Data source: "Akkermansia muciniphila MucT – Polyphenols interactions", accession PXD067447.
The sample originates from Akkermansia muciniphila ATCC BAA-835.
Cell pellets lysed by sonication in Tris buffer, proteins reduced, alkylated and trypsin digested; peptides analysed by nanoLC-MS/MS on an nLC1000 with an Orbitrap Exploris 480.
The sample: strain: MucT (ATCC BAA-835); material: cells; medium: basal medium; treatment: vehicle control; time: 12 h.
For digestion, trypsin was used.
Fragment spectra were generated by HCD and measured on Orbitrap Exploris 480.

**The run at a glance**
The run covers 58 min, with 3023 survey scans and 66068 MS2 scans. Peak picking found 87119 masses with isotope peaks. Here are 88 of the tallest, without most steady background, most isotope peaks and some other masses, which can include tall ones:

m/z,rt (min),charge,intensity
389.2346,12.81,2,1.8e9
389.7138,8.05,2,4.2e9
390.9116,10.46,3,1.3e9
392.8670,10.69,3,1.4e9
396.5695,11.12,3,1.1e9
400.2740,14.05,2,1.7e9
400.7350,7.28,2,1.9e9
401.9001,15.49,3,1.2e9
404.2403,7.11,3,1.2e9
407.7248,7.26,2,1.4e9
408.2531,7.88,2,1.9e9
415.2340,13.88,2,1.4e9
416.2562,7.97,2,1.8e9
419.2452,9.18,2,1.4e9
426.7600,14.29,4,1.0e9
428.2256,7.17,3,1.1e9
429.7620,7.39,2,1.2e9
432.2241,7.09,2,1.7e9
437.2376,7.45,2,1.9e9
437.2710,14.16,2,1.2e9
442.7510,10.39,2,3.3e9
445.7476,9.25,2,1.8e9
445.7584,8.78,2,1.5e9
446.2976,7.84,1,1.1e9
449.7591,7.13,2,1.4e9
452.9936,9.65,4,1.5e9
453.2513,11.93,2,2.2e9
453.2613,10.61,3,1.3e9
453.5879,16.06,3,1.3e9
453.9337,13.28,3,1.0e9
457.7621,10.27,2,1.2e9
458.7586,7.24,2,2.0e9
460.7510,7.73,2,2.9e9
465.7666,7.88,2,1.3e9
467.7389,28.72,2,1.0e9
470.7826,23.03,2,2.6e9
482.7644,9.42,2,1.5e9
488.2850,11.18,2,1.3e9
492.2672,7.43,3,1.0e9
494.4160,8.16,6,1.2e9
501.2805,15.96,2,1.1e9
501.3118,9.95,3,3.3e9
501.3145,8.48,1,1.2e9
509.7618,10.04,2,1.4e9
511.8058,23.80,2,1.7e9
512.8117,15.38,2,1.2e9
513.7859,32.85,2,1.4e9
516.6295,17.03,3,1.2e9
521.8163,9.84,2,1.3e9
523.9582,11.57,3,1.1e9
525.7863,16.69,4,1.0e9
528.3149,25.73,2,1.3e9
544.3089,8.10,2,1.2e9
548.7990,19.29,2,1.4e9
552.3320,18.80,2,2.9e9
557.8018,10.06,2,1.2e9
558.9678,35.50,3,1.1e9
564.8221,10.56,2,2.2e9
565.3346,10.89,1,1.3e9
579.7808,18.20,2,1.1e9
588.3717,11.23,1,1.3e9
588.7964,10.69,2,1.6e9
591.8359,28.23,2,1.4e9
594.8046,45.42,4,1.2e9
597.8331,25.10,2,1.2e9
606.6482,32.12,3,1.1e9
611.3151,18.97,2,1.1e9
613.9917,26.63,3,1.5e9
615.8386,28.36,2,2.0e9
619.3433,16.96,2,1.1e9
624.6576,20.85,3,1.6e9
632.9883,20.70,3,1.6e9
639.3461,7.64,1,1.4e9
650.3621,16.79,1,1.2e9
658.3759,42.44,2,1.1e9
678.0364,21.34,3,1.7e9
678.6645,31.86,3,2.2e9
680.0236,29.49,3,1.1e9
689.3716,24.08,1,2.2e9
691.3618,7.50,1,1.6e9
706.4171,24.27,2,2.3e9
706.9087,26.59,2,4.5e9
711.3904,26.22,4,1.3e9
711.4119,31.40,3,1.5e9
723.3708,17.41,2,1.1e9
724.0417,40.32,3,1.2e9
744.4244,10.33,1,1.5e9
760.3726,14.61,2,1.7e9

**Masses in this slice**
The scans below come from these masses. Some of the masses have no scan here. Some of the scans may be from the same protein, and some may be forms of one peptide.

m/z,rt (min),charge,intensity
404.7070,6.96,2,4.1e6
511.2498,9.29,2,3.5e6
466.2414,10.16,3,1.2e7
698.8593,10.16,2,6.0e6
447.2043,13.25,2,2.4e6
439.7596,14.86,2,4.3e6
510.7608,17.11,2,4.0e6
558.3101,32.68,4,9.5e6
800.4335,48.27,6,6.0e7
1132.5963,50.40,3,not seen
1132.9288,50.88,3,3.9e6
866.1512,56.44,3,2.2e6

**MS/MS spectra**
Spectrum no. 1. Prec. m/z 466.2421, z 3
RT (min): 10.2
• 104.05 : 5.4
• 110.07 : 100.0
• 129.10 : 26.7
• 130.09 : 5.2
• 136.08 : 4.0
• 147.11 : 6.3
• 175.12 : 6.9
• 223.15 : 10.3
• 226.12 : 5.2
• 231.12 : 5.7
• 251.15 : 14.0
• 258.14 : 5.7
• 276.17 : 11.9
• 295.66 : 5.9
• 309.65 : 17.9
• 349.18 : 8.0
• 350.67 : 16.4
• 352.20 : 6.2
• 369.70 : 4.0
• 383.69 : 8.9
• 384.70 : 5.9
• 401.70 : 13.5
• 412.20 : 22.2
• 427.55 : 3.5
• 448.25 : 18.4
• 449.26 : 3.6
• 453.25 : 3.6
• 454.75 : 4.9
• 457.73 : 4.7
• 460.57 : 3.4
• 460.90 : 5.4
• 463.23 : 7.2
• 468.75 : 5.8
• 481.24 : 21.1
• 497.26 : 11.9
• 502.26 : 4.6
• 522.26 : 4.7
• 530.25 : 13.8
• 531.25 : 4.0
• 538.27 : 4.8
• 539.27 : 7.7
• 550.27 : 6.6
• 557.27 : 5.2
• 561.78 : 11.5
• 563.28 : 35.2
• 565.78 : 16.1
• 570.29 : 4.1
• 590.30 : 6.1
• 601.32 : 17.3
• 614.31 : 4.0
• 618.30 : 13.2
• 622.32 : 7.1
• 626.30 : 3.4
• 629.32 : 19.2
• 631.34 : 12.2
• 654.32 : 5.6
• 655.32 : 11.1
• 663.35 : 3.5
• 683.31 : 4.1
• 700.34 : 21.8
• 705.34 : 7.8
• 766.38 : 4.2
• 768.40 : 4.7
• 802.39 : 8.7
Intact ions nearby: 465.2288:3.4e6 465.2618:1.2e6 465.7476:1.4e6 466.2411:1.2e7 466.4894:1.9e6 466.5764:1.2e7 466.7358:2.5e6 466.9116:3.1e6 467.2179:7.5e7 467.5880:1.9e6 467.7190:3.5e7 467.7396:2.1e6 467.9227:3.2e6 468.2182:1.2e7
Match: RGAMNVHGIGEQK
Assignment confidence: confident, 99%
Source protein: ATP-dependent DNA helicase RecQ (Amuc_1710, B2UMH2)
Peaks accounted for:
• 104.05 : 5.4 [imm. M]
• 110.07 : 100.0 [imm. H]
• 129.10 : 26.7 [y1-H2O]
• 130.09 : 5.2 [y1-NH3]
• 136.08 : 4.0 [unknown]
• 147.11 : 6.3 [y1]
• 175.12 : 6.9 [unknown]
• 223.15 : 10.3 [unknown]
• 226.12 : 5.2 [unknown]
• 231.12 : 5.7 [y4++]
• 251.15 : 14.0 [unknown]
• 258.14 : 5.7 [y2-NH3]
• 276.17 : 11.9 [unknown]
• 295.66 : 5.9 [unknown]
• 309.65 : 17.9 [unknown]
• 349.18 : 8.0 [unknown]
• 350.67 : 16.4 [unknown]
• 352.20 : 6.2 [unknown]
• 369.70 : 4.0 [unknown]
• 383.69 : 8.9 [b7++]
• 384.70 : 5.9 [y7++]
• 401.70 : 13.5 [unknown]
• 412.20 : 22.2 [b8++]
• 427.55 : 3.5 [unknown]
• 448.25 : 18.4 [unknown]
• 449.26 : 3.6 [unknown]
• 453.25 : 3.6 [unknown]
• 454.75 : 4.9 [unknown]
• 457.73 : 4.7 [unknown]
• 460.57 : 3.4 [precursor-NH3+++]
• 460.90 : 5.4 [precursor-NH3+++ 13C]
• 463.23 : 7.2 [unknown]
• 468.75 : 5.8 [b9++]
• 481.24 : 21.1 [unknown]
• 497.26 : 11.9 [b10++]
• 502.26 : 4.6 [unknown]
• 522.26 : 4.7 [unknown]
• 530.25 : 13.8 [b5]
• 531.25 : 4.0 [unknown]
• 538.27 : 4.8 [unknown]
• 539.27 : 7.7 [unknown]
• 550.27 : 6.6 [unknown]
• 557.27 : 5.2 [unknown]
• 561.78 : 11.5 [b11++]
• 563.28 : 35.2 [unknown]
• 565.78 : 16.1 [unknown]
• 570.29 : 4.1 [unknown]
• 590.30 : 6.1 [unknown]
• 601.32 : 17.3 [a6]
• 614.31 : 4.0 [y6-NH3]
• 618.30 : 13.2 [unknown]
• 622.32 : 7.1 [unknown]
• 626.30 : 3.4 [unknown]
• 629.32 : 19.2 [b6]
• 631.34 : 12.2 [y6]
• 654.32 : 5.6 [unknown]
• 655.32 : 11.1 [unknown]
• 663.35 : 3.5 [unknown]
• 683.31 : 4.1 [unknown]
• 700.34 : 21.8 [unknown]
• 705.34 : 7.8 [unknown]
• 766.38 : 4.2 [b7]
• 768.40 : 4.7 [y7]
• 802.39 : 8.7 [unknown]

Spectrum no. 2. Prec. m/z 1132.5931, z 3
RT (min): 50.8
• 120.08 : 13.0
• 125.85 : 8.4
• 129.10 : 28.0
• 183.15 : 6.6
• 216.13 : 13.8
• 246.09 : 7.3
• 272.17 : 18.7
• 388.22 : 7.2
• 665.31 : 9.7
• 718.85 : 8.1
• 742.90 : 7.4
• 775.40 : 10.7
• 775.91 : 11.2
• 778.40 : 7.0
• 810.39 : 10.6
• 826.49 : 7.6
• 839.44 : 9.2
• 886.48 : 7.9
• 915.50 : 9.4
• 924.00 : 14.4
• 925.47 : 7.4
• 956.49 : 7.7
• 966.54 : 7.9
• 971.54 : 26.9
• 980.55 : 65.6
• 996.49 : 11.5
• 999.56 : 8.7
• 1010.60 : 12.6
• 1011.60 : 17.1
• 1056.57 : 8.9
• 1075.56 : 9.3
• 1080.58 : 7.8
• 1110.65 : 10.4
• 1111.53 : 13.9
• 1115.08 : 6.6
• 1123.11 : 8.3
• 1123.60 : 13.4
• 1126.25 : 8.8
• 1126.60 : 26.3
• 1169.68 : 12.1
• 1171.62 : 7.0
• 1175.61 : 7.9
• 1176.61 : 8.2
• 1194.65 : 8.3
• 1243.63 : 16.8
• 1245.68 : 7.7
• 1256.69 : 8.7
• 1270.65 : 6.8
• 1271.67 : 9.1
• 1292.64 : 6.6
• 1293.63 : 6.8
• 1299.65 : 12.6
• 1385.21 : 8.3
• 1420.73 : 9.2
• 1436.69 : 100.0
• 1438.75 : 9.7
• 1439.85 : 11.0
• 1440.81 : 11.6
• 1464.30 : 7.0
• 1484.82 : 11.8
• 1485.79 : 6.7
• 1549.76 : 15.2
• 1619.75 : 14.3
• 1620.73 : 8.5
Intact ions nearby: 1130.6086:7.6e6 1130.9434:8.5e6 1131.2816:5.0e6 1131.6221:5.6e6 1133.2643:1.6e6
Match: QLVRYPELGISLDFSKLPLDDAFLSSMQGR
Assignment confidence: fairly confident, 90%
Source protein: Glucose-6-phosphate isomerase (pgi, B2UNS2)
Peaks accounted for:
• 120.08 : 13.0 [imm. F]
• 125.85 : 8.4 [unknown]
• 129.10 : 28.0 [unknown]
• 183.15 : 6.6 [unknown]
• 216.13 : 13.8 [int SK]
• 246.09 : 7.3 [unknown]
• 272.17 : 18.7 [unknown]
• 388.22 : 7.2 [unknown]
• 665.31 : 9.7 [y6]
• 718.85 : 8.1 [y13++]
• 742.90 : 7.4 [b13++]
• 775.40 : 10.7 [y14++]
• 775.91 : 11.2 [y14++ 13C]
• 778.40 : 7.0 [y7]
• 810.39 : 10.6 [unknown]
• 826.49 : 7.6 [unknown]
• 839.44 : 9.2 [y15++]
• 886.48 : 7.9 [b7]
• 915.50 : 9.4 [b16-NH3++]
• 924.00 : 14.4 [b16++]
• 925.47 : 7.4 [y8]
• 956.49 : 7.7 [y17++]
• 966.54 : 7.9 [unknown]
• 971.54 : 26.9 [b17-H2O++]
• 980.55 : 65.6 [b17++]
• 996.49 : 11.5 [y9]
• 999.56 : 8.7 [b8]
• 1010.60 : 12.6 [unknown]
• 1011.60 : 17.1 [unknown]
• 1056.57 : 8.9 [b9]
• 1075.56 : 9.3 [unknown]
• 1080.58 : 7.8 [unknown]
• 1110.65 : 10.4 [unknown]
• 1111.53 : 13.9 [y10]
• 1115.08 : 6.6 [unknown]
• 1123.11 : 8.3 [unknown]
• 1123.60 : 13.4 [unknown]
• 1126.25 : 8.8 [unknown]
• 1126.60 : 26.3 [precursor-H2O+++]
• 1169.68 : 12.1 [b10]
• 1171.62 : 7.0 [unknown]
• 1175.61 : 7.9 [unknown]
• 1176.61 : 8.2 [unknown]
• 1194.65 : 8.3 [unknown]
• 1243.63 : 16.8 [unknown]
• 1245.68 : 7.7 [unknown]
• 1256.69 : 8.7 [b11]
• 1270.65 : 6.8 [unknown]
• 1271.67 : 9.1 [unknown]
• 1292.64 : 6.6 [unknown]
• 1293.63 : 6.8 [unknown]
• 1299.65 : 12.6 [unknown]
• 1385.21 : 8.3 [unknown]
• 1420.73 : 9.2 [unknown]
• 1436.69 : 100.0 [y13]
• 1438.75 : 9.7 [unknown]
• 1439.85 : 11.0 [unknown]
• 1440.81 : 11.6 [unknown]
• 1464.30 : 7.0 [unknown]
• 1484.82 : 11.8 [b13]
• 1485.79 : 6.7 [unknown]
• 1549.76 : 15.2 [y14]
• 1619.75 : 14.3 [unknown]
• 1620.73 : 8.5 [unknown]

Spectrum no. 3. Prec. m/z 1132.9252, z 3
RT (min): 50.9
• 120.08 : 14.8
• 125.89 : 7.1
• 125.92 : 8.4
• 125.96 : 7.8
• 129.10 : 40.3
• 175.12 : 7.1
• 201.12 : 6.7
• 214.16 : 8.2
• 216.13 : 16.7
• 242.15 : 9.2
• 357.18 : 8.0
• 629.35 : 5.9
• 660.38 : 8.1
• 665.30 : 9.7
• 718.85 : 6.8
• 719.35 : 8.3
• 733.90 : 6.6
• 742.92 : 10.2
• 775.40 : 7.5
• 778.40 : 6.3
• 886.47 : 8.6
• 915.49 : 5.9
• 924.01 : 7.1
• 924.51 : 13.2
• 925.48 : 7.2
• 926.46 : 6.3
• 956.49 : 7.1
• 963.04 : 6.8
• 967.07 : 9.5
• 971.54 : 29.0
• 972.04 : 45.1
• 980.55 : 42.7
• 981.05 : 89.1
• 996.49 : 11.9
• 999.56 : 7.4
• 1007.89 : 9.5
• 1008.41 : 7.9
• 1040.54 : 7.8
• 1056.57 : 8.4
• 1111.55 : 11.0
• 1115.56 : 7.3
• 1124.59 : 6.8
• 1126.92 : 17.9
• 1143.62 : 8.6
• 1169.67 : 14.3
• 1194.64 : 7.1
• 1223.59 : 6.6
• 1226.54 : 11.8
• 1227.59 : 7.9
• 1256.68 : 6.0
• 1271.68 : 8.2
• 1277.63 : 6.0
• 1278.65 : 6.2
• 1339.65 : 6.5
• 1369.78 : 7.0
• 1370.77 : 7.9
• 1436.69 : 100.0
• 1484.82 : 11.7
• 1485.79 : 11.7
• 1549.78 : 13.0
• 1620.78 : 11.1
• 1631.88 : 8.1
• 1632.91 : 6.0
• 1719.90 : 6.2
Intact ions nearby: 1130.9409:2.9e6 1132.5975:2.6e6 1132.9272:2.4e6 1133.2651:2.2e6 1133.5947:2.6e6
Match: QLVRYPELGISLDFSKLPLDDAFLSSMQGR via the M+1 peak
Assignment confidence: doubtful, 35%
Alternative assignments: other, leaning, 65%
Source protein: Glucose-6-phosphate isomerase (pgi, B2UNS2), if the peptide is right
Peaks accounted for:
• 120.08 : 14.8 [imm. F]
• 125.89 : 7.1 [unknown]
• 125.92 : 8.4 [unknown]
• 125.96 : 7.8 [unknown]
• 129.10 : 40.3 [unknown]
• 175.12 : 7.1 [y1]
• 201.12 : 6.7 [int IS]
• 214.16 : 8.2 [a2]
• 216.13 : 16.7 [int SK]
• 242.15 : 9.2 [b2]
• 357.18 : 8.0 [unknown]
• 629.35 : 5.9 [unknown]
• 660.38 : 8.1 [b5]
• 665.30 : 9.7 [y6]
• 718.85 : 6.8 [y13++]
• 719.35 : 8.3 [y13++ 13C]
• 733.90 : 6.6 [b13-H2O++]
• 742.92 : 10.2 [b13++]
• 775.40 : 7.5 [y14++]
• 778.40 : 6.3 [y7]
• 886.47 : 8.6 [b7]
• 915.49 : 5.9 [b16-NH3++]
• 924.01 : 7.1 [b16++]
• 924.51 : 13.2 [b16++ 13C]
• 925.48 : 7.2 [unknown]
• 926.46 : 6.3 [unknown]
• 956.49 : 7.1 [y17++]
• 963.04 : 6.8 [unknown]
• 967.07 : 9.5 [unknown]
• 971.54 : 29.0 [b17-H2O++]
• 972.04 : 45.1 [b17-NH3++]
• 980.55 : 42.7 [b17++]
• 981.05 : 89.1 [b17++ 13C]
• 996.49 : 11.9 [y9]
• 999.56 : 7.4 [b8]
• 1007.89 : 9.5 [unknown]
• 1008.41 : 7.9 [unknown]
• 1040.54 : 7.8 [unknown]
• 1056.57 : 8.4 [b9]
• 1111.55 : 11.0 [unknown]
• 1115.56 : 7.3 [unknown]
• 1124.59 : 6.8 [unknown]
• 1126.92 : 17.9 [precursor-NH3+++]
• 1143.62 : 8.6 [unknown]
• 1169.67 : 14.3 [b10]
• 1194.64 : 7.1 [unknown]
• 1223.59 : 6.6 [unknown]
• 1226.54 : 11.8 [y11]
• 1227.59 : 7.9 [unknown]
• 1256.68 : 6.0 [b11]
• 1271.68 : 8.2 [unknown]
• 1277.63 : 6.0 [unknown]
• 1278.65 : 6.2 [unknown]
• 1339.65 : 6.5 [y12]
• 1369.78 : 7.0 [b12]
• 1370.77 : 7.9 [b12 13C]
• 1436.69 : 100.0 [y13]
• 1484.82 : 11.7 [b13]
• 1485.79 : 11.7 [unknown]
• 1549.78 : 13.0 [y14]
• 1620.78 : 11.1 [unknown]
• 1631.88 : 8.1 [b14]
• 1632.91 : 6.0 [unknown]
• 1719.90 : 6.2 [unknown]

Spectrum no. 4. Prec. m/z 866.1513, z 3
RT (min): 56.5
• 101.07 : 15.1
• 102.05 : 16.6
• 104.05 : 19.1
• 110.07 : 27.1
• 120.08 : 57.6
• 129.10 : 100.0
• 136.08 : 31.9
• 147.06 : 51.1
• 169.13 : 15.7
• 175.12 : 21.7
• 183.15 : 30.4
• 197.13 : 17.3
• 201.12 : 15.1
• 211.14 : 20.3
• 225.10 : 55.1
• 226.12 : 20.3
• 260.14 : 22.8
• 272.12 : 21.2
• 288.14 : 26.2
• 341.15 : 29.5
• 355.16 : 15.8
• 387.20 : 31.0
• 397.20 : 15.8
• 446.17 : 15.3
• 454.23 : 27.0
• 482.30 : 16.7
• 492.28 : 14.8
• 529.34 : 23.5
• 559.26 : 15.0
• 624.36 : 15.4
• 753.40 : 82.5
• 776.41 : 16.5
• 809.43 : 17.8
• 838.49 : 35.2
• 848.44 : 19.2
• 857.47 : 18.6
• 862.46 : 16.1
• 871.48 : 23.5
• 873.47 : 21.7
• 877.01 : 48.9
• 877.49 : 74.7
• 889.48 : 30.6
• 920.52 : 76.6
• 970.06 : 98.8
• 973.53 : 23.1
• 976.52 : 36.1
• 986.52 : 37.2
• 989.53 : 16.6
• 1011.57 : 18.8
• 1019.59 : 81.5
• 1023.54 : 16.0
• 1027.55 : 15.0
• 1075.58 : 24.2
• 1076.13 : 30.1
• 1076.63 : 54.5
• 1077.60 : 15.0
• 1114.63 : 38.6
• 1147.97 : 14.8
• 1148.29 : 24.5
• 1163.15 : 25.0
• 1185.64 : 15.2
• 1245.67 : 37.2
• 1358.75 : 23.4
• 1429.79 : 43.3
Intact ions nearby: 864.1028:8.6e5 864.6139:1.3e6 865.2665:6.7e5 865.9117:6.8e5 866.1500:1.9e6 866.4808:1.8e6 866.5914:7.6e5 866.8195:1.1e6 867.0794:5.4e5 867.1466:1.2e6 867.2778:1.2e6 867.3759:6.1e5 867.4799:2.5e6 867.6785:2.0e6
Match: DGVC[+71.0371]LVVSPLIALMKDQVDALVAR
Assignment confidence: fairly confident, 90%
Source protein: ATP-dependent DNA helicase RecQ (Amuc_1710, B2UMH2)
Peaks accounted for:
• 101.07 : 15.1 [imm. Q]
• 102.05 : 16.6 [unknown]
• 104.05 : 19.1 [imm. M]
• 110.07 : 27.1 [unknown]
• 120.08 : 57.6 [unknown]
• 129.10 : 100.0 [unknown]
• 136.08 : 31.9 [unknown]
• 147.06 : 51.1 [unknown]
• 169.13 : 15.7 [unknown]
• 175.12 : 21.7 [y1]
• 183.15 : 30.4 [unknown]
• 197.13 : 17.3 [unknown]
• 201.12 : 15.1 [unknown]
• 211.14 : 20.3 [unknown]
• 225.10 : 55.1 [unknown]
• 226.12 : 20.3 [unknown]
• 260.14 : 22.8 [unknown]
• 272.12 : 21.2 [b3]
• 288.14 : 26.2 [unknown]
• 341.15 : 29.5 [unknown]
• 355.16 : 15.8 [unknown]
• 387.20 : 31.0 [int VC[+71.0371]L]
• 397.20 : 15.8 [unknown]
• 446.17 : 15.3 [b4]
• 454.23 : 27.0 [unknown]
• 482.30 : 16.7 [unknown]
• 492.28 : 14.8 [unknown]
• 529.34 : 23.5 [y5]
• 559.26 : 15.0 [b5]
• 624.36 : 15.4 [unknown]
• 753.40 : 82.5 [unknown]
• 776.41 : 16.5 [unknown]
• 809.43 : 17.8 [unknown]
• 838.49 : 35.2 [unknown]
• 848.44 : 19.2 [unknown]
• 857.47 : 18.6 [unknown]
• 862.46 : 16.1 [unknown]
• 871.48 : 23.5 [unknown]
• 873.47 : 21.7 [unknown]
• 877.01 : 48.9 [y16++]
• 877.49 : 74.7 [unknown]
• 889.48 : 30.6 [unknown]
• 920.52 : 76.6 [y17++]
• 970.06 : 98.8 [y18++]
• 973.53 : 23.1 [unknown]
• 976.52 : 36.1 [unknown]
• 986.52 : 37.2 [y9]
• 989.53 : 16.6 [unknown]
• 1011.57 : 18.8 [unknown]
• 1019.59 : 81.5 [y19++]
• 1023.54 : 16.0 [unknown]
• 1027.55 : 15.0 [unknown]
• 1075.58 : 24.2 [unknown]
• 1076.13 : 30.1 [y20++]
• 1076.63 : 54.5 [y20++ 13C]
• 1077.60 : 15.0 [unknown]
• 1114.63 : 38.6 [y10]
• 1147.97 : 14.8 [unknown]
• 1148.29 : 24.5 [unknown]
• 1163.15 : 25.0 [y21++]
• 1185.64 : 15.2 [unknown]
• 1245.67 : 37.2 [y11]
• 1358.75 : 23.4 [y12]
• 1429.79 : 43.3 [y13]

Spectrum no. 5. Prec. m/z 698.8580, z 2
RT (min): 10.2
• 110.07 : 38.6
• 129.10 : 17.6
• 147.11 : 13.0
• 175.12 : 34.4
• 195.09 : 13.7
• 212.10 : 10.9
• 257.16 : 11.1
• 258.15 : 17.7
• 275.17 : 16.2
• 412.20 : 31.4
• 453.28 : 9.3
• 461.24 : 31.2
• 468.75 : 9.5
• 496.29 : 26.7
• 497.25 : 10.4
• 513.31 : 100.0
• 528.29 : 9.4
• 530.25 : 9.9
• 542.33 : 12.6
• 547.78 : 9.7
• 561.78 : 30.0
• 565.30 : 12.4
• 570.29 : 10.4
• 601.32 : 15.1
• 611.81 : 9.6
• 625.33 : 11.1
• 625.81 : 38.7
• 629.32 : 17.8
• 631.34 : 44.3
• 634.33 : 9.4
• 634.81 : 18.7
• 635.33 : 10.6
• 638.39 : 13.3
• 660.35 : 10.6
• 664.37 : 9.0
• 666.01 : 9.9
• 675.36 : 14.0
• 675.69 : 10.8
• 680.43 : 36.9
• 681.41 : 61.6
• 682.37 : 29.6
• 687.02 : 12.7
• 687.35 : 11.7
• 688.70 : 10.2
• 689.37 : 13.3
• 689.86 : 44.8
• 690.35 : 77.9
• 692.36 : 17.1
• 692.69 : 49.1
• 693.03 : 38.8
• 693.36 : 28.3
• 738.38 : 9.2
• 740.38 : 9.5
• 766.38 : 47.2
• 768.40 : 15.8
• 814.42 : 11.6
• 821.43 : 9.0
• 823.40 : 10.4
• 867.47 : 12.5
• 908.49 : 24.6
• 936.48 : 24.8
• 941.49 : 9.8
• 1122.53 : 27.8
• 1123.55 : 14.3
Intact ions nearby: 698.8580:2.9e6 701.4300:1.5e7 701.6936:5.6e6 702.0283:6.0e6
The same neutral mass as scan 1, in a different charge state and at about the same time. Shared peaks include that scan's b7, b8++, b9++, b10++, b11++, y1, y6 and y7.
Match: RGAMNVHGIGEQK
Assignment confidence: confident, 99%
Source protein: ATP-dependent DNA helicase RecQ (Amuc_1710, B2UMH2)
Peaks accounted for:
• 110.07 : 38.6 [imm. H]
• 129.10 : 17.6 [y1-H2O]
• 147.11 : 13.0 [y1]
• 175.12 : 34.4 [unknown]
• 195.09 : 13.7 [int HG]
• 212.10 : 10.9 [unknown]
• 257.16 : 11.1 [y2-H2O]
• 258.15 : 17.7 [y2-NH3]
• 275.17 : 16.2 [y2]
• 412.20 : 31.4 [b8++]
• 453.28 : 9.3 [unknown]
• 461.24 : 31.2 [y4]
• 468.75 : 9.5 [b9++]
• 496.29 : 26.7 [unknown]
• 497.25 : 10.4 [b10++]
• 513.31 : 100.0 [unknown]
• 528.29 : 9.4 [unknown]
• 530.25 : 9.9 [b5]
• 542.33 : 12.6 [unknown]
• 547.78 : 9.7 [y10-H2O++]
• 561.78 : 30.0 [b11++]
• 565.30 : 12.4 [unknown]
• 570.29 : 10.4 [unknown]
• 601.32 : 15.1 [a6]
• 611.81 : 9.6 [y12-H2O++]
• 625.33 : 11.1 [unknown]
• 625.81 : 38.7 [b12++]
• 629.32 : 17.8 [b6]
• 631.34 : 44.3 [y6]
• 634.33 : 9.4 [unknown]
• 634.81 : 18.7 [unknown]
• 635.33 : 10.6 [unknown]
• 638.39 : 13.3 [unknown]
• 660.35 : 10.6 [unknown]
• 664.37 : 9.0 [unknown]
• 666.01 : 9.9 [unknown]
• 675.36 : 14.0 [unknown]
• 675.69 : 10.8 [unknown]
• 680.43 : 36.9 [unknown]
• 681.41 : 61.6 [unknown]
• 682.37 : 29.6 [unknown]
• 687.02 : 12.7 [unknown]
• 687.35 : 11.7 [unknown]
• 688.70 : 10.2 [unknown]
• 689.37 : 13.3 [unknown]
• 689.86 : 44.8 [precursor-H2O++]
• 690.35 : 77.9 [precursor-NH3++]
• 692.36 : 17.1 [unknown]
• 692.69 : 49.1 [unknown]
• 693.03 : 38.8 [unknown]
• 693.36 : 28.3 [unknown]
• 738.38 : 9.2 [a7]
• 740.38 : 9.5 [unknown]
• 766.38 : 47.2 [b7]
• 768.40 : 15.8 [y7]
• 814.42 : 11.6 [unknown]
• 821.43 : 9.0 [unknown]
• 823.40 : 10.4 [b8]
• 867.47 : 12.5 [y8]
• 908.49 : 24.6 [a9]
• 936.48 : 24.8 [b9]
• 941.49 : 9.8 [unknown]
• 1122.53 : 27.8 [b11]
• 1123.55 : 14.3 [unknown]

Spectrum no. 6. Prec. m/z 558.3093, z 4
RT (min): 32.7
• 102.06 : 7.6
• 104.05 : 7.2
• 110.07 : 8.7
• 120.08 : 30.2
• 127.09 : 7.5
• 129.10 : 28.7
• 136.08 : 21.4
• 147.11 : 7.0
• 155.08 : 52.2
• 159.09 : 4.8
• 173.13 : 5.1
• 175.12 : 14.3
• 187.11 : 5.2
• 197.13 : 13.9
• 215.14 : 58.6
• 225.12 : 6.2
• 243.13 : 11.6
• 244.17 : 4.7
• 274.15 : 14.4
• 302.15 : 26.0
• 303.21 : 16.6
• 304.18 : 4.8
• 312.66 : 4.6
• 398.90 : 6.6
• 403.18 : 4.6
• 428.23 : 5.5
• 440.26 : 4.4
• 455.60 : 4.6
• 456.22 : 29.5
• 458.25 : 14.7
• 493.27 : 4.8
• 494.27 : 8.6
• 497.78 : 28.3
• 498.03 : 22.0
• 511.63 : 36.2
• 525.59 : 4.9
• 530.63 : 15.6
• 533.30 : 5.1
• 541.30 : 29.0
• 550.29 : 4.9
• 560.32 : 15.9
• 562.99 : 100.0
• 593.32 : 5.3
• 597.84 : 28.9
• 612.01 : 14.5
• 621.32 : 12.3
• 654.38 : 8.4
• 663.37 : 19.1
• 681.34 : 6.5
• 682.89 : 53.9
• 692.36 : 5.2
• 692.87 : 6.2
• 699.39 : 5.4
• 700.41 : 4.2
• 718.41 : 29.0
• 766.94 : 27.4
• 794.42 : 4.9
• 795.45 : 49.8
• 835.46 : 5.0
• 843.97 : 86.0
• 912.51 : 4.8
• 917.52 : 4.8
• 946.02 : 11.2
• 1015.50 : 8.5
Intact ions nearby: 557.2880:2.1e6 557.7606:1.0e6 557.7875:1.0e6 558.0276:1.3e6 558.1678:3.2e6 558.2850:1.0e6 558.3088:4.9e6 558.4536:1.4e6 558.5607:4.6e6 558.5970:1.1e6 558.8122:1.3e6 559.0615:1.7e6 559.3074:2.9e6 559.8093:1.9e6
Match: ELPGFPGPAGLIHRLDGAEKR
Assignment confidence: confident, 99%
Source protein: Uncharacterized protein (Amuc_1065, B2UR06)
Peaks accounted for:
• 102.06 : 7.6 [a1]
• 104.05 : 7.2 [unknown]
• 110.07 : 8.7 [imm. H]
• 120.08 : 30.2 [imm. F]
• 127.09 : 7.5 [int PG-CO]
• 129.10 : 28.7 [unknown]
• 136.08 : 21.4 [unknown]
• 147.11 : 7.0 [unknown]
• 155.08 : 52.2 [int PG]
• 159.09 : 4.8 [unknown]
• 173.13 : 5.1 [unknown]
• 175.12 : 14.3 [y1]
• 187.11 : 5.2 [unknown]
• 197.13 : 13.9 [unknown]
• 215.14 : 58.6 [a2]
• 225.12 : 6.2 [b2-H2O]
• 243.13 : 11.6 [b2]
• 244.17 : 4.7 [unknown]
• 274.15 : 14.4 [unknown]
• 302.15 : 26.0 [int PGF]
• 303.21 : 16.6 [y2]
• 304.18 : 4.8 [unknown]
• 312.66 : 4.6 [unknown]
• 398.90 : 6.6 [y10+++]
• 403.18 : 4.6 [unknown]
• 428.23 : 5.5 [unknown]
• 440.26 : 4.4 [unknown]
• 455.60 : 4.6 [y12+++]
• 456.22 : 29.5 [int PGFPG]
• 458.25 : 14.7 [unknown]
• 493.27 : 4.8 [unknown]
• 494.27 : 8.6 [unknown]
• 497.78 : 28.3 [y19++++]
• 498.03 : 22.0 [y19++++ 13C]
• 511.63 : 36.2 [y14+++]
• 525.59 : 4.9 [unknown]
• 530.63 : 15.6 [y15+++]
• 533.30 : 5.1 [unknown]
• 541.30 : 29.0 [y9++]
• 550.29 : 4.9 [unknown]
• 560.32 : 15.9 [y5]
• 562.99 : 100.0 [y16+++]
• 593.32 : 5.3 [unknown]
• 597.84 : 28.9 [y10++]
• 612.01 : 14.5 [y17+++]
• 621.32 : 12.3 [unknown]
• 654.38 : 8.4 [y11++]
• 663.37 : 19.1 [y19+++]
• 681.34 : 6.5 [unknown]
• 682.89 : 53.9 [y12++]
• 692.36 : 5.2 [unknown]
• 692.87 : 6.2 [unknown]
• 699.39 : 5.4 [unknown]
• 700.41 : 4.2 [unknown]
• 718.41 : 29.0 [y13++]
• 766.94 : 27.4 [y14++]
• 794.42 : 4.9 [unknown]
• 795.45 : 49.8 [y15++]
• 835.46 : 5.0 [y16-NH3++]
• 843.97 : 86.0 [y16++]
• 912.51 : 4.8 [unknown]
• 917.52 : 4.8 [unknown]
• 946.02 : 11.2 [y18++]
• 1015.50 : 8.5 [unknown]

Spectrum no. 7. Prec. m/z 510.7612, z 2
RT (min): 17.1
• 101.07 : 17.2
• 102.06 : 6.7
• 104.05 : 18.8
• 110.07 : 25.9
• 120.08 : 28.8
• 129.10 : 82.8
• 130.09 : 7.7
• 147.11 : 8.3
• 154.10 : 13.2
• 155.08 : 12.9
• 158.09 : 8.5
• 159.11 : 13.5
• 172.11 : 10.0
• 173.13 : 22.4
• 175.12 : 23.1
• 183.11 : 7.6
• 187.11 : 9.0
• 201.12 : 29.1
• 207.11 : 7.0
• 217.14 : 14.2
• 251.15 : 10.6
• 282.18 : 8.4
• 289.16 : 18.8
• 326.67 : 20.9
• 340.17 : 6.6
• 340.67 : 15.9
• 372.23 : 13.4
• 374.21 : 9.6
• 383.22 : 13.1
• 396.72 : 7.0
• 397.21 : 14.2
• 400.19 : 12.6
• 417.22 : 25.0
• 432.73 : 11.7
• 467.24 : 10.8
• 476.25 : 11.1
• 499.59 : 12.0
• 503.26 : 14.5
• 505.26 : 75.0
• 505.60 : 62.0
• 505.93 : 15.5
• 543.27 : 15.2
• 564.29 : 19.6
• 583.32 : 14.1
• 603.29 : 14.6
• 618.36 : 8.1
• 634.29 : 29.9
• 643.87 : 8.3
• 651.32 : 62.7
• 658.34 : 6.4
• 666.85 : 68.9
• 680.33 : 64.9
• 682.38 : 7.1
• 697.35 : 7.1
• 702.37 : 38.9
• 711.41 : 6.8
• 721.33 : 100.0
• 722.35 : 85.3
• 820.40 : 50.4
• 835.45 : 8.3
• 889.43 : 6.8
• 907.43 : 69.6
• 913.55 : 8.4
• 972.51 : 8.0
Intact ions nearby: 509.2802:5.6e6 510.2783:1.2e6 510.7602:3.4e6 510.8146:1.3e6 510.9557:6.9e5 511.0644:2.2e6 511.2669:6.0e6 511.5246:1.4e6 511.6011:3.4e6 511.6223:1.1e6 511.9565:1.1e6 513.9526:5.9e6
Match: ISVSMEQAR
Assignment confidence: confident, 99%
Source protein: ATP-dependent DNA helicase RecQ (Amuc_1710, B2UMH2)
Peaks accounted for:
• 101.07 : 17.2 [imm. Q]
• 102.06 : 6.7 [imm. E]
• 104.05 : 18.8 [imm. M]
• 110.07 : 25.9 [unknown]
• 120.08 : 28.8 [unknown]
• 129.10 : 82.8 [unknown]
• 130.09 : 7.7 [unknown]
• 147.11 : 8.3 [unknown]
• 154.10 : 13.2 [unknown]
• 155.08 : 12.9 [unknown]
• 158.09 : 8.5 [y1-NH3]
• 159.11 : 13.5 [unknown]
• 172.11 : 10.0 [unknown]
• 173.13 : 22.4 [a2]
• 175.12 : 23.1 [y1]
• 183.11 : 7.6 [b2-H2O]
• 187.11 : 9.0 [unknown]
• 201.12 : 29.1 [b2]
• 207.11 : 7.0 [unknown]
• 217.14 : 14.2 [unknown]
• 251.15 : 10.6 [unknown]
• 282.18 : 8.4 [b3-H2O]
• 289.16 : 18.8 [unknown]
• 326.67 : 20.9 [unknown]
• 340.17 : 6.6 [unknown]
• 340.67 : 15.9 [unknown]
• 372.23 : 13.4 [unknown]
• 374.21 : 9.6 [y3]
• 383.22 : 13.1 [unknown]
• 396.72 : 7.0 [unknown]
• 397.21 : 14.2 [unknown]
• 400.19 : 12.6 [unknown]
• 417.22 : 25.0 [unknown]
• 432.73 : 11.7 [unknown]
• 467.24 : 10.8 [unknown]
• 476.25 : 11.1 [unknown]
• 499.59 : 12.0 [unknown]
• 503.26 : 14.5 [y4]
• 505.26 : 75.0 [unknown]
• 505.60 : 62.0 [unknown]
• 505.93 : 15.5 [unknown]
• 543.27 : 15.2 [unknown]
• 564.29 : 19.6 [unknown]
• 583.32 : 14.1 [unknown]
• 603.29 : 14.6 [unknown]
• 618.36 : 8.1 [unknown]
• 634.29 : 29.9 [y5]
• 643.87 : 8.3 [unknown]
• 651.32 : 62.7 [unknown]
• 658.34 : 6.4 [unknown]
• 666.85 : 68.9 [unknown]
• 680.33 : 64.9 [unknown]
• 682.38 : 7.1 [unknown]
• 697.35 : 7.1 [unknown]
• 702.37 : 38.9 [unknown]
• 711.41 : 6.8 [unknown]
• 721.33 : 100.0 [y6]
• 722.35 : 85.3 [unknown]
• 820.40 : 50.4 [y7]
• 835.45 : 8.3 [unknown]
• 889.43 : 6.8 [y8-H2O]
• 907.43 : 69.6 [y8]
• 913.55 : 8.4 [unknown]
• 972.51 : 8.0 [unknown]

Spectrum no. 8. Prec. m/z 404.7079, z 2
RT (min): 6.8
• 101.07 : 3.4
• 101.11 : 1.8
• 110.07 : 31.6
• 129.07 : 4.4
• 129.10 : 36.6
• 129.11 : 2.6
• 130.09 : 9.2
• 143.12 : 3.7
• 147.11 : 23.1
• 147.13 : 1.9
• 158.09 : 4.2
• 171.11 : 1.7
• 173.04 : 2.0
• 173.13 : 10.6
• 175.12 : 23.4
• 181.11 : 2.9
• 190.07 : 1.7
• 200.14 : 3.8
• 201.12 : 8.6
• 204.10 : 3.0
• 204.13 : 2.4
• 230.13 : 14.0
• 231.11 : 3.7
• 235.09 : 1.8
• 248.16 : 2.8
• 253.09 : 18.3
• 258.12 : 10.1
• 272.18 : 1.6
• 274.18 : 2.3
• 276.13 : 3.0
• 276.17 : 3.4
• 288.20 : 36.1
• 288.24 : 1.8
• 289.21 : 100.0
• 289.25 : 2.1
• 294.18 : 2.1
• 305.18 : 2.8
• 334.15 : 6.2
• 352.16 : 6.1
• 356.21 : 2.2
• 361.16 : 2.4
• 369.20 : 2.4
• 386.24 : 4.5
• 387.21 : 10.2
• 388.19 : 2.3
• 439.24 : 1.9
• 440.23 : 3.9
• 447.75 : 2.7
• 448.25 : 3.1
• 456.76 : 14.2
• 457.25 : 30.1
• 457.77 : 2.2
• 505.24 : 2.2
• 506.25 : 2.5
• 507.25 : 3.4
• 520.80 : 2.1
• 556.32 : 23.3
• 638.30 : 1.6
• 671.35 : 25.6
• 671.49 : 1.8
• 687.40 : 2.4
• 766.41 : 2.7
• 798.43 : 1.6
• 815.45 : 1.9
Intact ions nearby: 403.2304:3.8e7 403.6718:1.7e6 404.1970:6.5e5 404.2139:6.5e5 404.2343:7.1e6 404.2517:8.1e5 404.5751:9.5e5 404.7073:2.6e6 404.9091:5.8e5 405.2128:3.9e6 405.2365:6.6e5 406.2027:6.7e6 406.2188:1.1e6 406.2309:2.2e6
Match: HDVPGQR
Assignment confidence: confident, 98%
Source protein: ATP-dependent DNA helicase RecQ (Amuc_1710, B2UMH2)
Peaks accounted for:
• 101.07 : 3.4 [imm. Q]
• 101.11 : 1.8 [unknown]
• 110.07 : 31.6 [imm. H]
• 129.07 : 4.4 [unknown]
• 129.10 : 36.6 [unknown]
• 129.11 : 2.6 [imm. R]
• 130.09 : 9.2 [unknown]
• 143.12 : 3.7 [unknown]
• 147.11 : 23.1 [unknown]
• 147.13 : 1.9 [unknown]
• 158.09 : 4.2 [y1-NH3]
• 171.11 : 1.7 [unknown]
• 173.04 : 2.0 [unknown]
• 173.13 : 10.6 [unknown]
• 175.12 : 23.4 [y1]
• 181.11 : 2.9 [unknown]
• 190.07 : 1.7 [unknown]
• 200.14 : 3.8 [unknown]
• 201.12 : 8.6 [unknown]
• 204.10 : 3.0 [unknown]
• 204.13 : 2.4 [unknown]
• 230.13 : 14.0 [unknown]
• 231.11 : 3.7 [unknown]
• 235.09 : 1.8 [b2-H2O]
• 248.16 : 2.8 [unknown]
• 253.09 : 18.3 [b2]
• 258.12 : 10.1 [unknown]
• 272.18 : 1.6 [unknown]
• 274.18 : 2.3 [unknown]
• 276.13 : 3.0 [unknown]
• 276.17 : 3.4 [unknown]
• 288.20 : 36.1 [unknown]
• 288.24 : 1.8 [unknown]
• 289.21 : 100.0 [unknown]
• 289.25 : 2.1 [unknown]
• 294.18 : 2.1 [unknown]
• 305.18 : 2.8 [unknown]
• 334.15 : 6.2 [b3-H2O]
• 352.16 : 6.1 [b3]
• 356.21 : 2.2 [unknown]
• 361.16 : 2.4 [unknown]
• 369.20 : 2.4 [unknown]
• 386.24 : 4.5 [unknown]
• 387.21 : 10.2 [unknown]
• 388.19 : 2.3 [unknown]
• 439.24 : 1.9 [y4-H2O]
• 440.23 : 3.9 [y4-NH3]
• 447.75 : 2.7 [unknown]
• 448.25 : 3.1 [unknown]
• 456.76 : 14.2 [unknown]
• 457.25 : 30.1 [y4]
• 457.77 : 2.2 [unknown]
• 505.24 : 2.2 [unknown]
• 506.25 : 2.5 [unknown]
• 507.25 : 3.4 [unknown]
• 520.80 : 2.1 [unknown]
• 556.32 : 23.3 [y5]
• 638.30 : 1.6 [unknown]
• 671.35 : 25.6 [y6]
• 671.49 : 1.8 [unknown]
• 687.40 : 2.4 [unknown]
• 766.41 : 2.7 [unknown]
• 798.43 : 1.6 [unknown]
• 815.45 : 1.9 [unknown]

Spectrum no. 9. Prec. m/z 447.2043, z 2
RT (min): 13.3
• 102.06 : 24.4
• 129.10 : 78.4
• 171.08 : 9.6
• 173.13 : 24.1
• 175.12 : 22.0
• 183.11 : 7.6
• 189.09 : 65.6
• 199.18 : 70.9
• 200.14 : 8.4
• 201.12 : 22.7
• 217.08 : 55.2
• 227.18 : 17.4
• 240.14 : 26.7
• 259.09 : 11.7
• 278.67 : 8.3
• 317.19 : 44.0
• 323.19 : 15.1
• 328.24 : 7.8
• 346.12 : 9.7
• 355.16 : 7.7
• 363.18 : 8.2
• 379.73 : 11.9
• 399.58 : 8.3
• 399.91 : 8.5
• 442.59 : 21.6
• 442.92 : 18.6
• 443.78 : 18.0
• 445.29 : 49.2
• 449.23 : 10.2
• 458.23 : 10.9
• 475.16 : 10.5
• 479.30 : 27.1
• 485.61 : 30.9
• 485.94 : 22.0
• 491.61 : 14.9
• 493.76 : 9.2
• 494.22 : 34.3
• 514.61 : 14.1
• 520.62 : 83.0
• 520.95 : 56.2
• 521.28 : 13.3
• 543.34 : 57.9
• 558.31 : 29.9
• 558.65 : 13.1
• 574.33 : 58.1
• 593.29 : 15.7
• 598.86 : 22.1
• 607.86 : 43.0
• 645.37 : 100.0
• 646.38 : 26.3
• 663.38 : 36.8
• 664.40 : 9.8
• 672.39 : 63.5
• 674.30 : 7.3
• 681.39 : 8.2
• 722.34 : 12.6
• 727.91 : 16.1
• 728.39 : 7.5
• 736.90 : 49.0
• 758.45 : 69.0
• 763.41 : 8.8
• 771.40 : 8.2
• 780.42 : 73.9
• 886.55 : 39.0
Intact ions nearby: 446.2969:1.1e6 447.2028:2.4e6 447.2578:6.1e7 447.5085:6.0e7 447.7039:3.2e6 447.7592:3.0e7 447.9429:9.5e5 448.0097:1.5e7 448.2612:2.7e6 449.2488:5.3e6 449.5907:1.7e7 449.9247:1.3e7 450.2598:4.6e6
Match: GNEVMMGR
Assignment confidence: fairly confident, 90%
Source protein: ATP-dependent DNA helicase RecQ (Amuc_1710, B2UMH2)
Peaks accounted for:
• 102.06 : 24.4 [imm. E]
• 129.10 : 78.4 [unknown]
• 171.08 : 9.6 [unknown]
• 173.13 : 24.1 [unknown]
• 175.12 : 22.0 [y1]
• 183.11 : 7.6 [unknown]
• 189.09 : 65.6 [unknown]
• 199.18 : 70.9 [unknown]
• 200.14 : 8.4 [unknown]
• 201.12 : 22.7 [unknown]
• 217.08 : 55.2 [unknown]
• 227.18 : 17.4 [unknown]
• 240.14 : 26.7 [unknown]
• 259.09 : 11.7 [unknown]
• 278.67 : 8.3 [unknown]
• 317.19 : 44.0 [unknown]
• 323.19 : 15.1 [unknown]
• 328.24 : 7.8 [unknown]
• 346.12 : 9.7 [unknown]
• 355.16 : 7.7 [unknown]
• 363.18 : 8.2 [y3]
• 379.73 : 11.9 [unknown]
• 399.58 : 8.3 [unknown]
• 399.91 : 8.5 [unknown]
• 442.59 : 21.6 [unknown]
• 442.92 : 18.6 [unknown]
• 443.78 : 18.0 [unknown]
• 445.29 : 49.2 [unknown]
• 449.23 : 10.2 [unknown]
• 458.23 : 10.9 [unknown]
• 475.16 : 10.5 [unknown]
• 479.30 : 27.1 [unknown]
• 485.61 : 30.9 [unknown]
• 485.94 : 22.0 [unknown]
• 491.61 : 14.9 [unknown]
• 493.76 : 9.2 [unknown]
• 494.22 : 34.3 [y4]
• 514.61 : 14.1 [unknown]
• 520.62 : 83.0 [unknown]
• 520.95 : 56.2 [unknown]
• 521.28 : 13.3 [unknown]
• 543.34 : 57.9 [unknown]
• 558.31 : 29.9 [unknown]
• 558.65 : 13.1 [unknown]
• 574.33 : 58.1 [unknown]
• 593.29 : 15.7 [y5]
• 598.86 : 22.1 [unknown]
• 607.86 : 43.0 [unknown]
• 645.37 : 100.0 [unknown]
• 646.38 : 26.3 [unknown]
• 663.38 : 36.8 [unknown]
• 664.40 : 9.8 [unknown]
• 672.39 : 63.5 [unknown]
• 674.30 : 7.3 [unknown]
• 681.39 : 8.2 [unknown]
• 722.34 : 12.6 [y6]
• 727.91 : 16.1 [unknown]
• 728.39 : 7.5 [unknown]
• 736.90 : 49.0 [unknown]
• 758.45 : 69.0 [unknown]
• 763.41 : 8.8 [unknown]
• 771.40 : 8.2 [unknown]
• 780.42 : 73.9 [unknown]
• 886.55 : 39.0 [unknown]
Probable co-eluting peptide: ILSEEEKAKLAEKAAR [z=4] - b2 227.18, y3 317.19, y4 445.29, y6 645.37, y7 758.45, y8 886.55

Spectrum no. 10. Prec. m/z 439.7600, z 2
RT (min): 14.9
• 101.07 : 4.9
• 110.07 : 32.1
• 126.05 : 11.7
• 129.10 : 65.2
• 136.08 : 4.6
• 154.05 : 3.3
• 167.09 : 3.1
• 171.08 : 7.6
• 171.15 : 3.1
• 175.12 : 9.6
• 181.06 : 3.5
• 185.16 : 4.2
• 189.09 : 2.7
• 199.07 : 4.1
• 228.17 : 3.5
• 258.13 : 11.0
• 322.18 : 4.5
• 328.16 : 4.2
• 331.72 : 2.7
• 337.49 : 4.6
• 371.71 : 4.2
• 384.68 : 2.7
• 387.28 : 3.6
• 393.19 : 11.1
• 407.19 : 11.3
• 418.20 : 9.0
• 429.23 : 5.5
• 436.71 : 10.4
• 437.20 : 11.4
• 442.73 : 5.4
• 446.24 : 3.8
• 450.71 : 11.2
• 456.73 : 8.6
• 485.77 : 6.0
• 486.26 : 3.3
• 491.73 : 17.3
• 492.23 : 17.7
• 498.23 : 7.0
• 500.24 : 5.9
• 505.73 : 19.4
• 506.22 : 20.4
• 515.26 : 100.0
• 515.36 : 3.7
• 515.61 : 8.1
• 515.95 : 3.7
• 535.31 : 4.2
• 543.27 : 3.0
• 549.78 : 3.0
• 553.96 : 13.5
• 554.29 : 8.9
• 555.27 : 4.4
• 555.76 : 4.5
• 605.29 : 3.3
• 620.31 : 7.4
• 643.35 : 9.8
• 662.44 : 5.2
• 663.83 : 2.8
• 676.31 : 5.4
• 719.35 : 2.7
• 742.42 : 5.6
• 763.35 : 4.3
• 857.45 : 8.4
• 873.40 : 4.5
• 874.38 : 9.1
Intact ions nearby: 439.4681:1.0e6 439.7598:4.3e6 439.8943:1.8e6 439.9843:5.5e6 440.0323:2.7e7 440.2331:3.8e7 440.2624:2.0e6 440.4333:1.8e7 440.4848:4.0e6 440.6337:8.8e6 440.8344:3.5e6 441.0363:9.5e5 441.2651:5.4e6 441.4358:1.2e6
Match: SEFKVIR
Assignment confidence: fairly confident, 90%
Source protein: ATP-dependent DNA helicase RecQ (Amuc_1710, B2UMH2)
Peaks accounted for:
• 101.07 : 4.9 [unknown]
• 110.07 : 32.1 [unknown]
• 126.05 : 11.7 [unknown]
• 129.10 : 65.2 [unknown]
• 136.08 : 4.6 [unknown]
• 154.05 : 3.3 [unknown]
• 167.09 : 3.1 [unknown]
• 171.08 : 7.6 [unknown]
• 171.15 : 3.1 [unknown]
• 175.12 : 9.6 [y1]
• 181.06 : 3.5 [unknown]
• 185.16 : 4.2 [unknown]
• 189.09 : 2.7 [a2]
• 199.07 : 4.1 [b2-H2O]
• 228.17 : 3.5 [unknown]
• 258.13 : 11.0 [unknown]
• 322.18 : 4.5 [unknown]
• 328.16 : 4.2 [unknown]
• 331.72 : 2.7 [y5++]
• 337.49 : 4.6 [unknown]
• 371.71 : 4.2 [unknown]
• 384.68 : 2.7 [unknown]
• 387.28 : 3.6 [y3]
• 393.19 : 11.1 [unknown]
• 407.19 : 11.3 [unknown]
• 418.20 : 9.0 [unknown]
• 429.23 : 5.5 [unknown]
• 436.71 : 10.4 [unknown]
• 437.20 : 11.4 [unknown]
• 442.73 : 5.4 [unknown]
• 446.24 : 3.8 [unknown]
• 450.71 : 11.2 [unknown]
• 456.73 : 8.6 [unknown]
• 485.77 : 6.0 [unknown]
• 486.26 : 3.3 [unknown]
• 491.73 : 17.3 [unknown]
• 492.23 : 17.7 [unknown]
• 498.23 : 7.0 [unknown]
• 500.24 : 5.9 [unknown]
• 505.73 : 19.4 [unknown]
• 506.22 : 20.4 [unknown]
• 515.26 : 100.0 [unknown]
• 515.36 : 3.7 [y4]
• 515.61 : 8.1 [unknown]
• 515.95 : 3.7 [unknown]
• 535.31 : 4.2 [unknown]
• 543.27 : 3.0 [unknown]
• 549.78 : 3.0 [unknown]
• 553.96 : 13.5 [unknown]
• 554.29 : 8.9 [unknown]
• 555.27 : 4.4 [unknown]
• 555.76 : 4.5 [unknown]
• 605.29 : 3.3 [unknown]
• 620.31 : 7.4 [unknown]
• 643.35 : 9.8 [unknown]
• 662.44 : 5.2 [y5]
• 663.83 : 2.8 [unknown]
• 676.31 : 5.4 [unknown]
• 719.35 : 2.7 [unknown]
• 742.42 : 5.6 [unknown]
• 763.35 : 4.3 [unknown]
• 857.45 : 8.4 [unknown]
• 873.40 : 4.5 [unknown]
• 874.38 : 9.1 [unknown]
Probable co-eluting peptide: QSGGRGQYGHVVIDVKPNER [z=5] - y3 418.20, y4 515.26, y5 643.35, y6 742.42, y7 857.45

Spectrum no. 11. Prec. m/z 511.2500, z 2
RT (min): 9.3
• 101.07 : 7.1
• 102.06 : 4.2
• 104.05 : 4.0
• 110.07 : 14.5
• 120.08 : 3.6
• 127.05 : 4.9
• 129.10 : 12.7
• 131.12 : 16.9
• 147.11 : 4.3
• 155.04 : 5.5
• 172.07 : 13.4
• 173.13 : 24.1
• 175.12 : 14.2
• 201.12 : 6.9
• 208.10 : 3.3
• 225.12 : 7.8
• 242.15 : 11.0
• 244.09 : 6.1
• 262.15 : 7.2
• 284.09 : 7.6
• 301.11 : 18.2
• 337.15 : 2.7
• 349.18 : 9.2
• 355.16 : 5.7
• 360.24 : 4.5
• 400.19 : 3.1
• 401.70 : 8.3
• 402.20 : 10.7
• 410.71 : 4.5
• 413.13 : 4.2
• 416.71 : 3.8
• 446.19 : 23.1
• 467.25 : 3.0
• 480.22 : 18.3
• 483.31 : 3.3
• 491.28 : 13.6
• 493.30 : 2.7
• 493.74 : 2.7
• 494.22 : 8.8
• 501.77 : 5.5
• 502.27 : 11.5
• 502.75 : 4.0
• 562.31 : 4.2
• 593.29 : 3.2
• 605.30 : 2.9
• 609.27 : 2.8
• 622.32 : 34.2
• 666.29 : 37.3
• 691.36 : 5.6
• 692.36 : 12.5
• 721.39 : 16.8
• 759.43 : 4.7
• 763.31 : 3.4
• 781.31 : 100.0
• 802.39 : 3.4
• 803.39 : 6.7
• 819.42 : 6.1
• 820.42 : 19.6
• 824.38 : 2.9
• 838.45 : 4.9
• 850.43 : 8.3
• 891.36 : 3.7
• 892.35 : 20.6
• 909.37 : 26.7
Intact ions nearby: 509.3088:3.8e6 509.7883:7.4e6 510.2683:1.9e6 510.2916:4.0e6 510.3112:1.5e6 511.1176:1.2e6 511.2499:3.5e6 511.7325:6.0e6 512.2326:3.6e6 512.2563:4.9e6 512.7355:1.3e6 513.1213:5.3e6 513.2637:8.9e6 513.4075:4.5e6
Compared with scan 9, the neutral mass is about 128.09 Da heavier. Shifted by that mass: scan 9's y3 to 491.28 (y4 here), y4 to 622.32 (y5 here), y5 to 721.39 (y6 here), y6 to 850.43 (y7 here).
Match: GNEVMMGRK
Assignment confidence: confident, 99%
Source protein: ATP-dependent DNA helicase RecQ (Amuc_1710, B2UMH2)
Peaks accounted for:
• 101.07 : 7.1 [unknown]
• 102.06 : 4.2 [imm. E]
• 104.05 : 4.0 [imm. M]
• 110.07 : 14.5 [unknown]
• 120.08 : 3.6 [unknown]
• 127.05 : 4.9 [unknown]
• 129.10 : 12.7 [y1-H2O]
• 131.12 : 16.9 [unknown]
• 147.11 : 4.3 [y1]
• 155.04 : 5.5 [b2-NH3]
• 172.07 : 13.4 [b2]
• 173.13 : 24.1 [unknown]
• 175.12 : 14.2 [unknown]
• 201.12 : 6.9 [unknown]
• 208.10 : 3.3 [unknown]
• 225.12 : 7.8 [unknown]
• 242.15 : 11.0 [unknown]
• 244.09 : 6.1 [unknown]
• 262.15 : 7.2 [unknown]
• 284.09 : 7.6 [b3-NH3]
• 301.11 : 18.2 [b3]
• 337.15 : 2.7 [unknown]
• 349.18 : 9.2 [unknown]
• 355.16 : 5.7 [unknown]
• 360.24 : 4.5 [y3]
• 400.19 : 3.1 [b4]
• 401.70 : 8.3 [unknown]
• 402.20 : 10.7 [unknown]
• 410.71 : 4.5 [unknown]
• 413.13 : 4.2 [unknown]
• 416.71 : 3.8 [y7-H2O++]
• 446.19 : 23.1 [unknown]
• 467.25 : 3.0 [unknown]
• 480.22 : 18.3 [unknown]
• 483.31 : 3.3 [unknown]
• 491.28 : 13.6 [y4]
• 493.30 : 2.7 [unknown]
• 493.74 : 2.7 [unknown]
• 494.22 : 8.8 [unknown]
• 501.77 : 5.5 [unknown]
• 502.27 : 11.5 [unknown]
• 502.75 : 4.0 [unknown]
• 562.31 : 4.2 [unknown]
• 593.29 : 3.2 [unknown]
• 605.30 : 2.9 [y5-NH3]
• 609.27 : 2.8 [unknown]
• 622.32 : 34.2 [y5]
• 666.29 : 37.3 [unknown]
• 691.36 : 5.6 [unknown]
• 692.36 : 12.5 [unknown]
• 721.39 : 16.8 [y6]
• 759.43 : 4.7 [unknown]
• 763.31 : 3.4 [unknown]
• 781.31 : 100.0 [unknown]
• 802.39 : 3.4 [unknown]
• 803.39 : 6.7 [unknown]
• 819.42 : 6.1 [unknown]
• 820.42 : 19.6 [unknown]
• 824.38 : 2.9 [unknown]
• 838.45 : 4.9 [unknown]
• 850.43 : 8.3 [y7]
• 891.36 : 3.7 [unknown]
• 892.35 : 20.6 [unknown]
• 909.37 : 26.7 [unknown]

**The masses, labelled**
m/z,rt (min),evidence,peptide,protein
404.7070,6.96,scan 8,HDVPGQR,ATP-dependent DNA helicase RecQ (B2UMH2)
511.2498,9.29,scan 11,GNEVMMGRK,ATP-dependent DNA helicase RecQ (B2UMH2)
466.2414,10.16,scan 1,RGAMNVHGIGEQK,ATP-dependent DNA helicase RecQ (B2UMH2)
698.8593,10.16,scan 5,RGAMNVHGIGEQK,ATP-dependent DNA helicase RecQ (B2UMH2)
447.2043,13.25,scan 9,GNEVMMGR,ATP-dependent DNA helicase RecQ (B2UMH2)
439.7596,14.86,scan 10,SEFKVIR,ATP-dependent DNA helicase RecQ (B2UMH2)
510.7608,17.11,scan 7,ISVSMEQAR,ATP-dependent DNA helicase RecQ (B2UMH2)
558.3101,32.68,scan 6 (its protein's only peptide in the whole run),ELPGFPGPAGLIHRLDGAEKR,Uncharacterized protein (B2UR06) (rests on one peptide)
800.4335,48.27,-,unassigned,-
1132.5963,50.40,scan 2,QLVRYPELGISLDFSKLPLDDAFLSSMQGR,pgi
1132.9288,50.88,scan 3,QLVRYPELGISLDFSKLPLDDAFLSSMQGR via the M+1 peak (only a guess),"pgi, if the peptide is right"
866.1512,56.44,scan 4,DGVC[+71.0371]LVVSPLIALMKDQVDALVAR,ATP-dependent DNA helicase RecQ (B2UMH2)

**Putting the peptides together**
- Scans 1, 4, 5, 7, 8, 9, 10 and 11: 7 peptides of ATP-dependent DNA helicase RecQ (Amuc_1710, B2UMH2). These scans cover residues 2-8, 62-85, 413-419, 599-607, 621-629 and 686-698 of its 716 residues.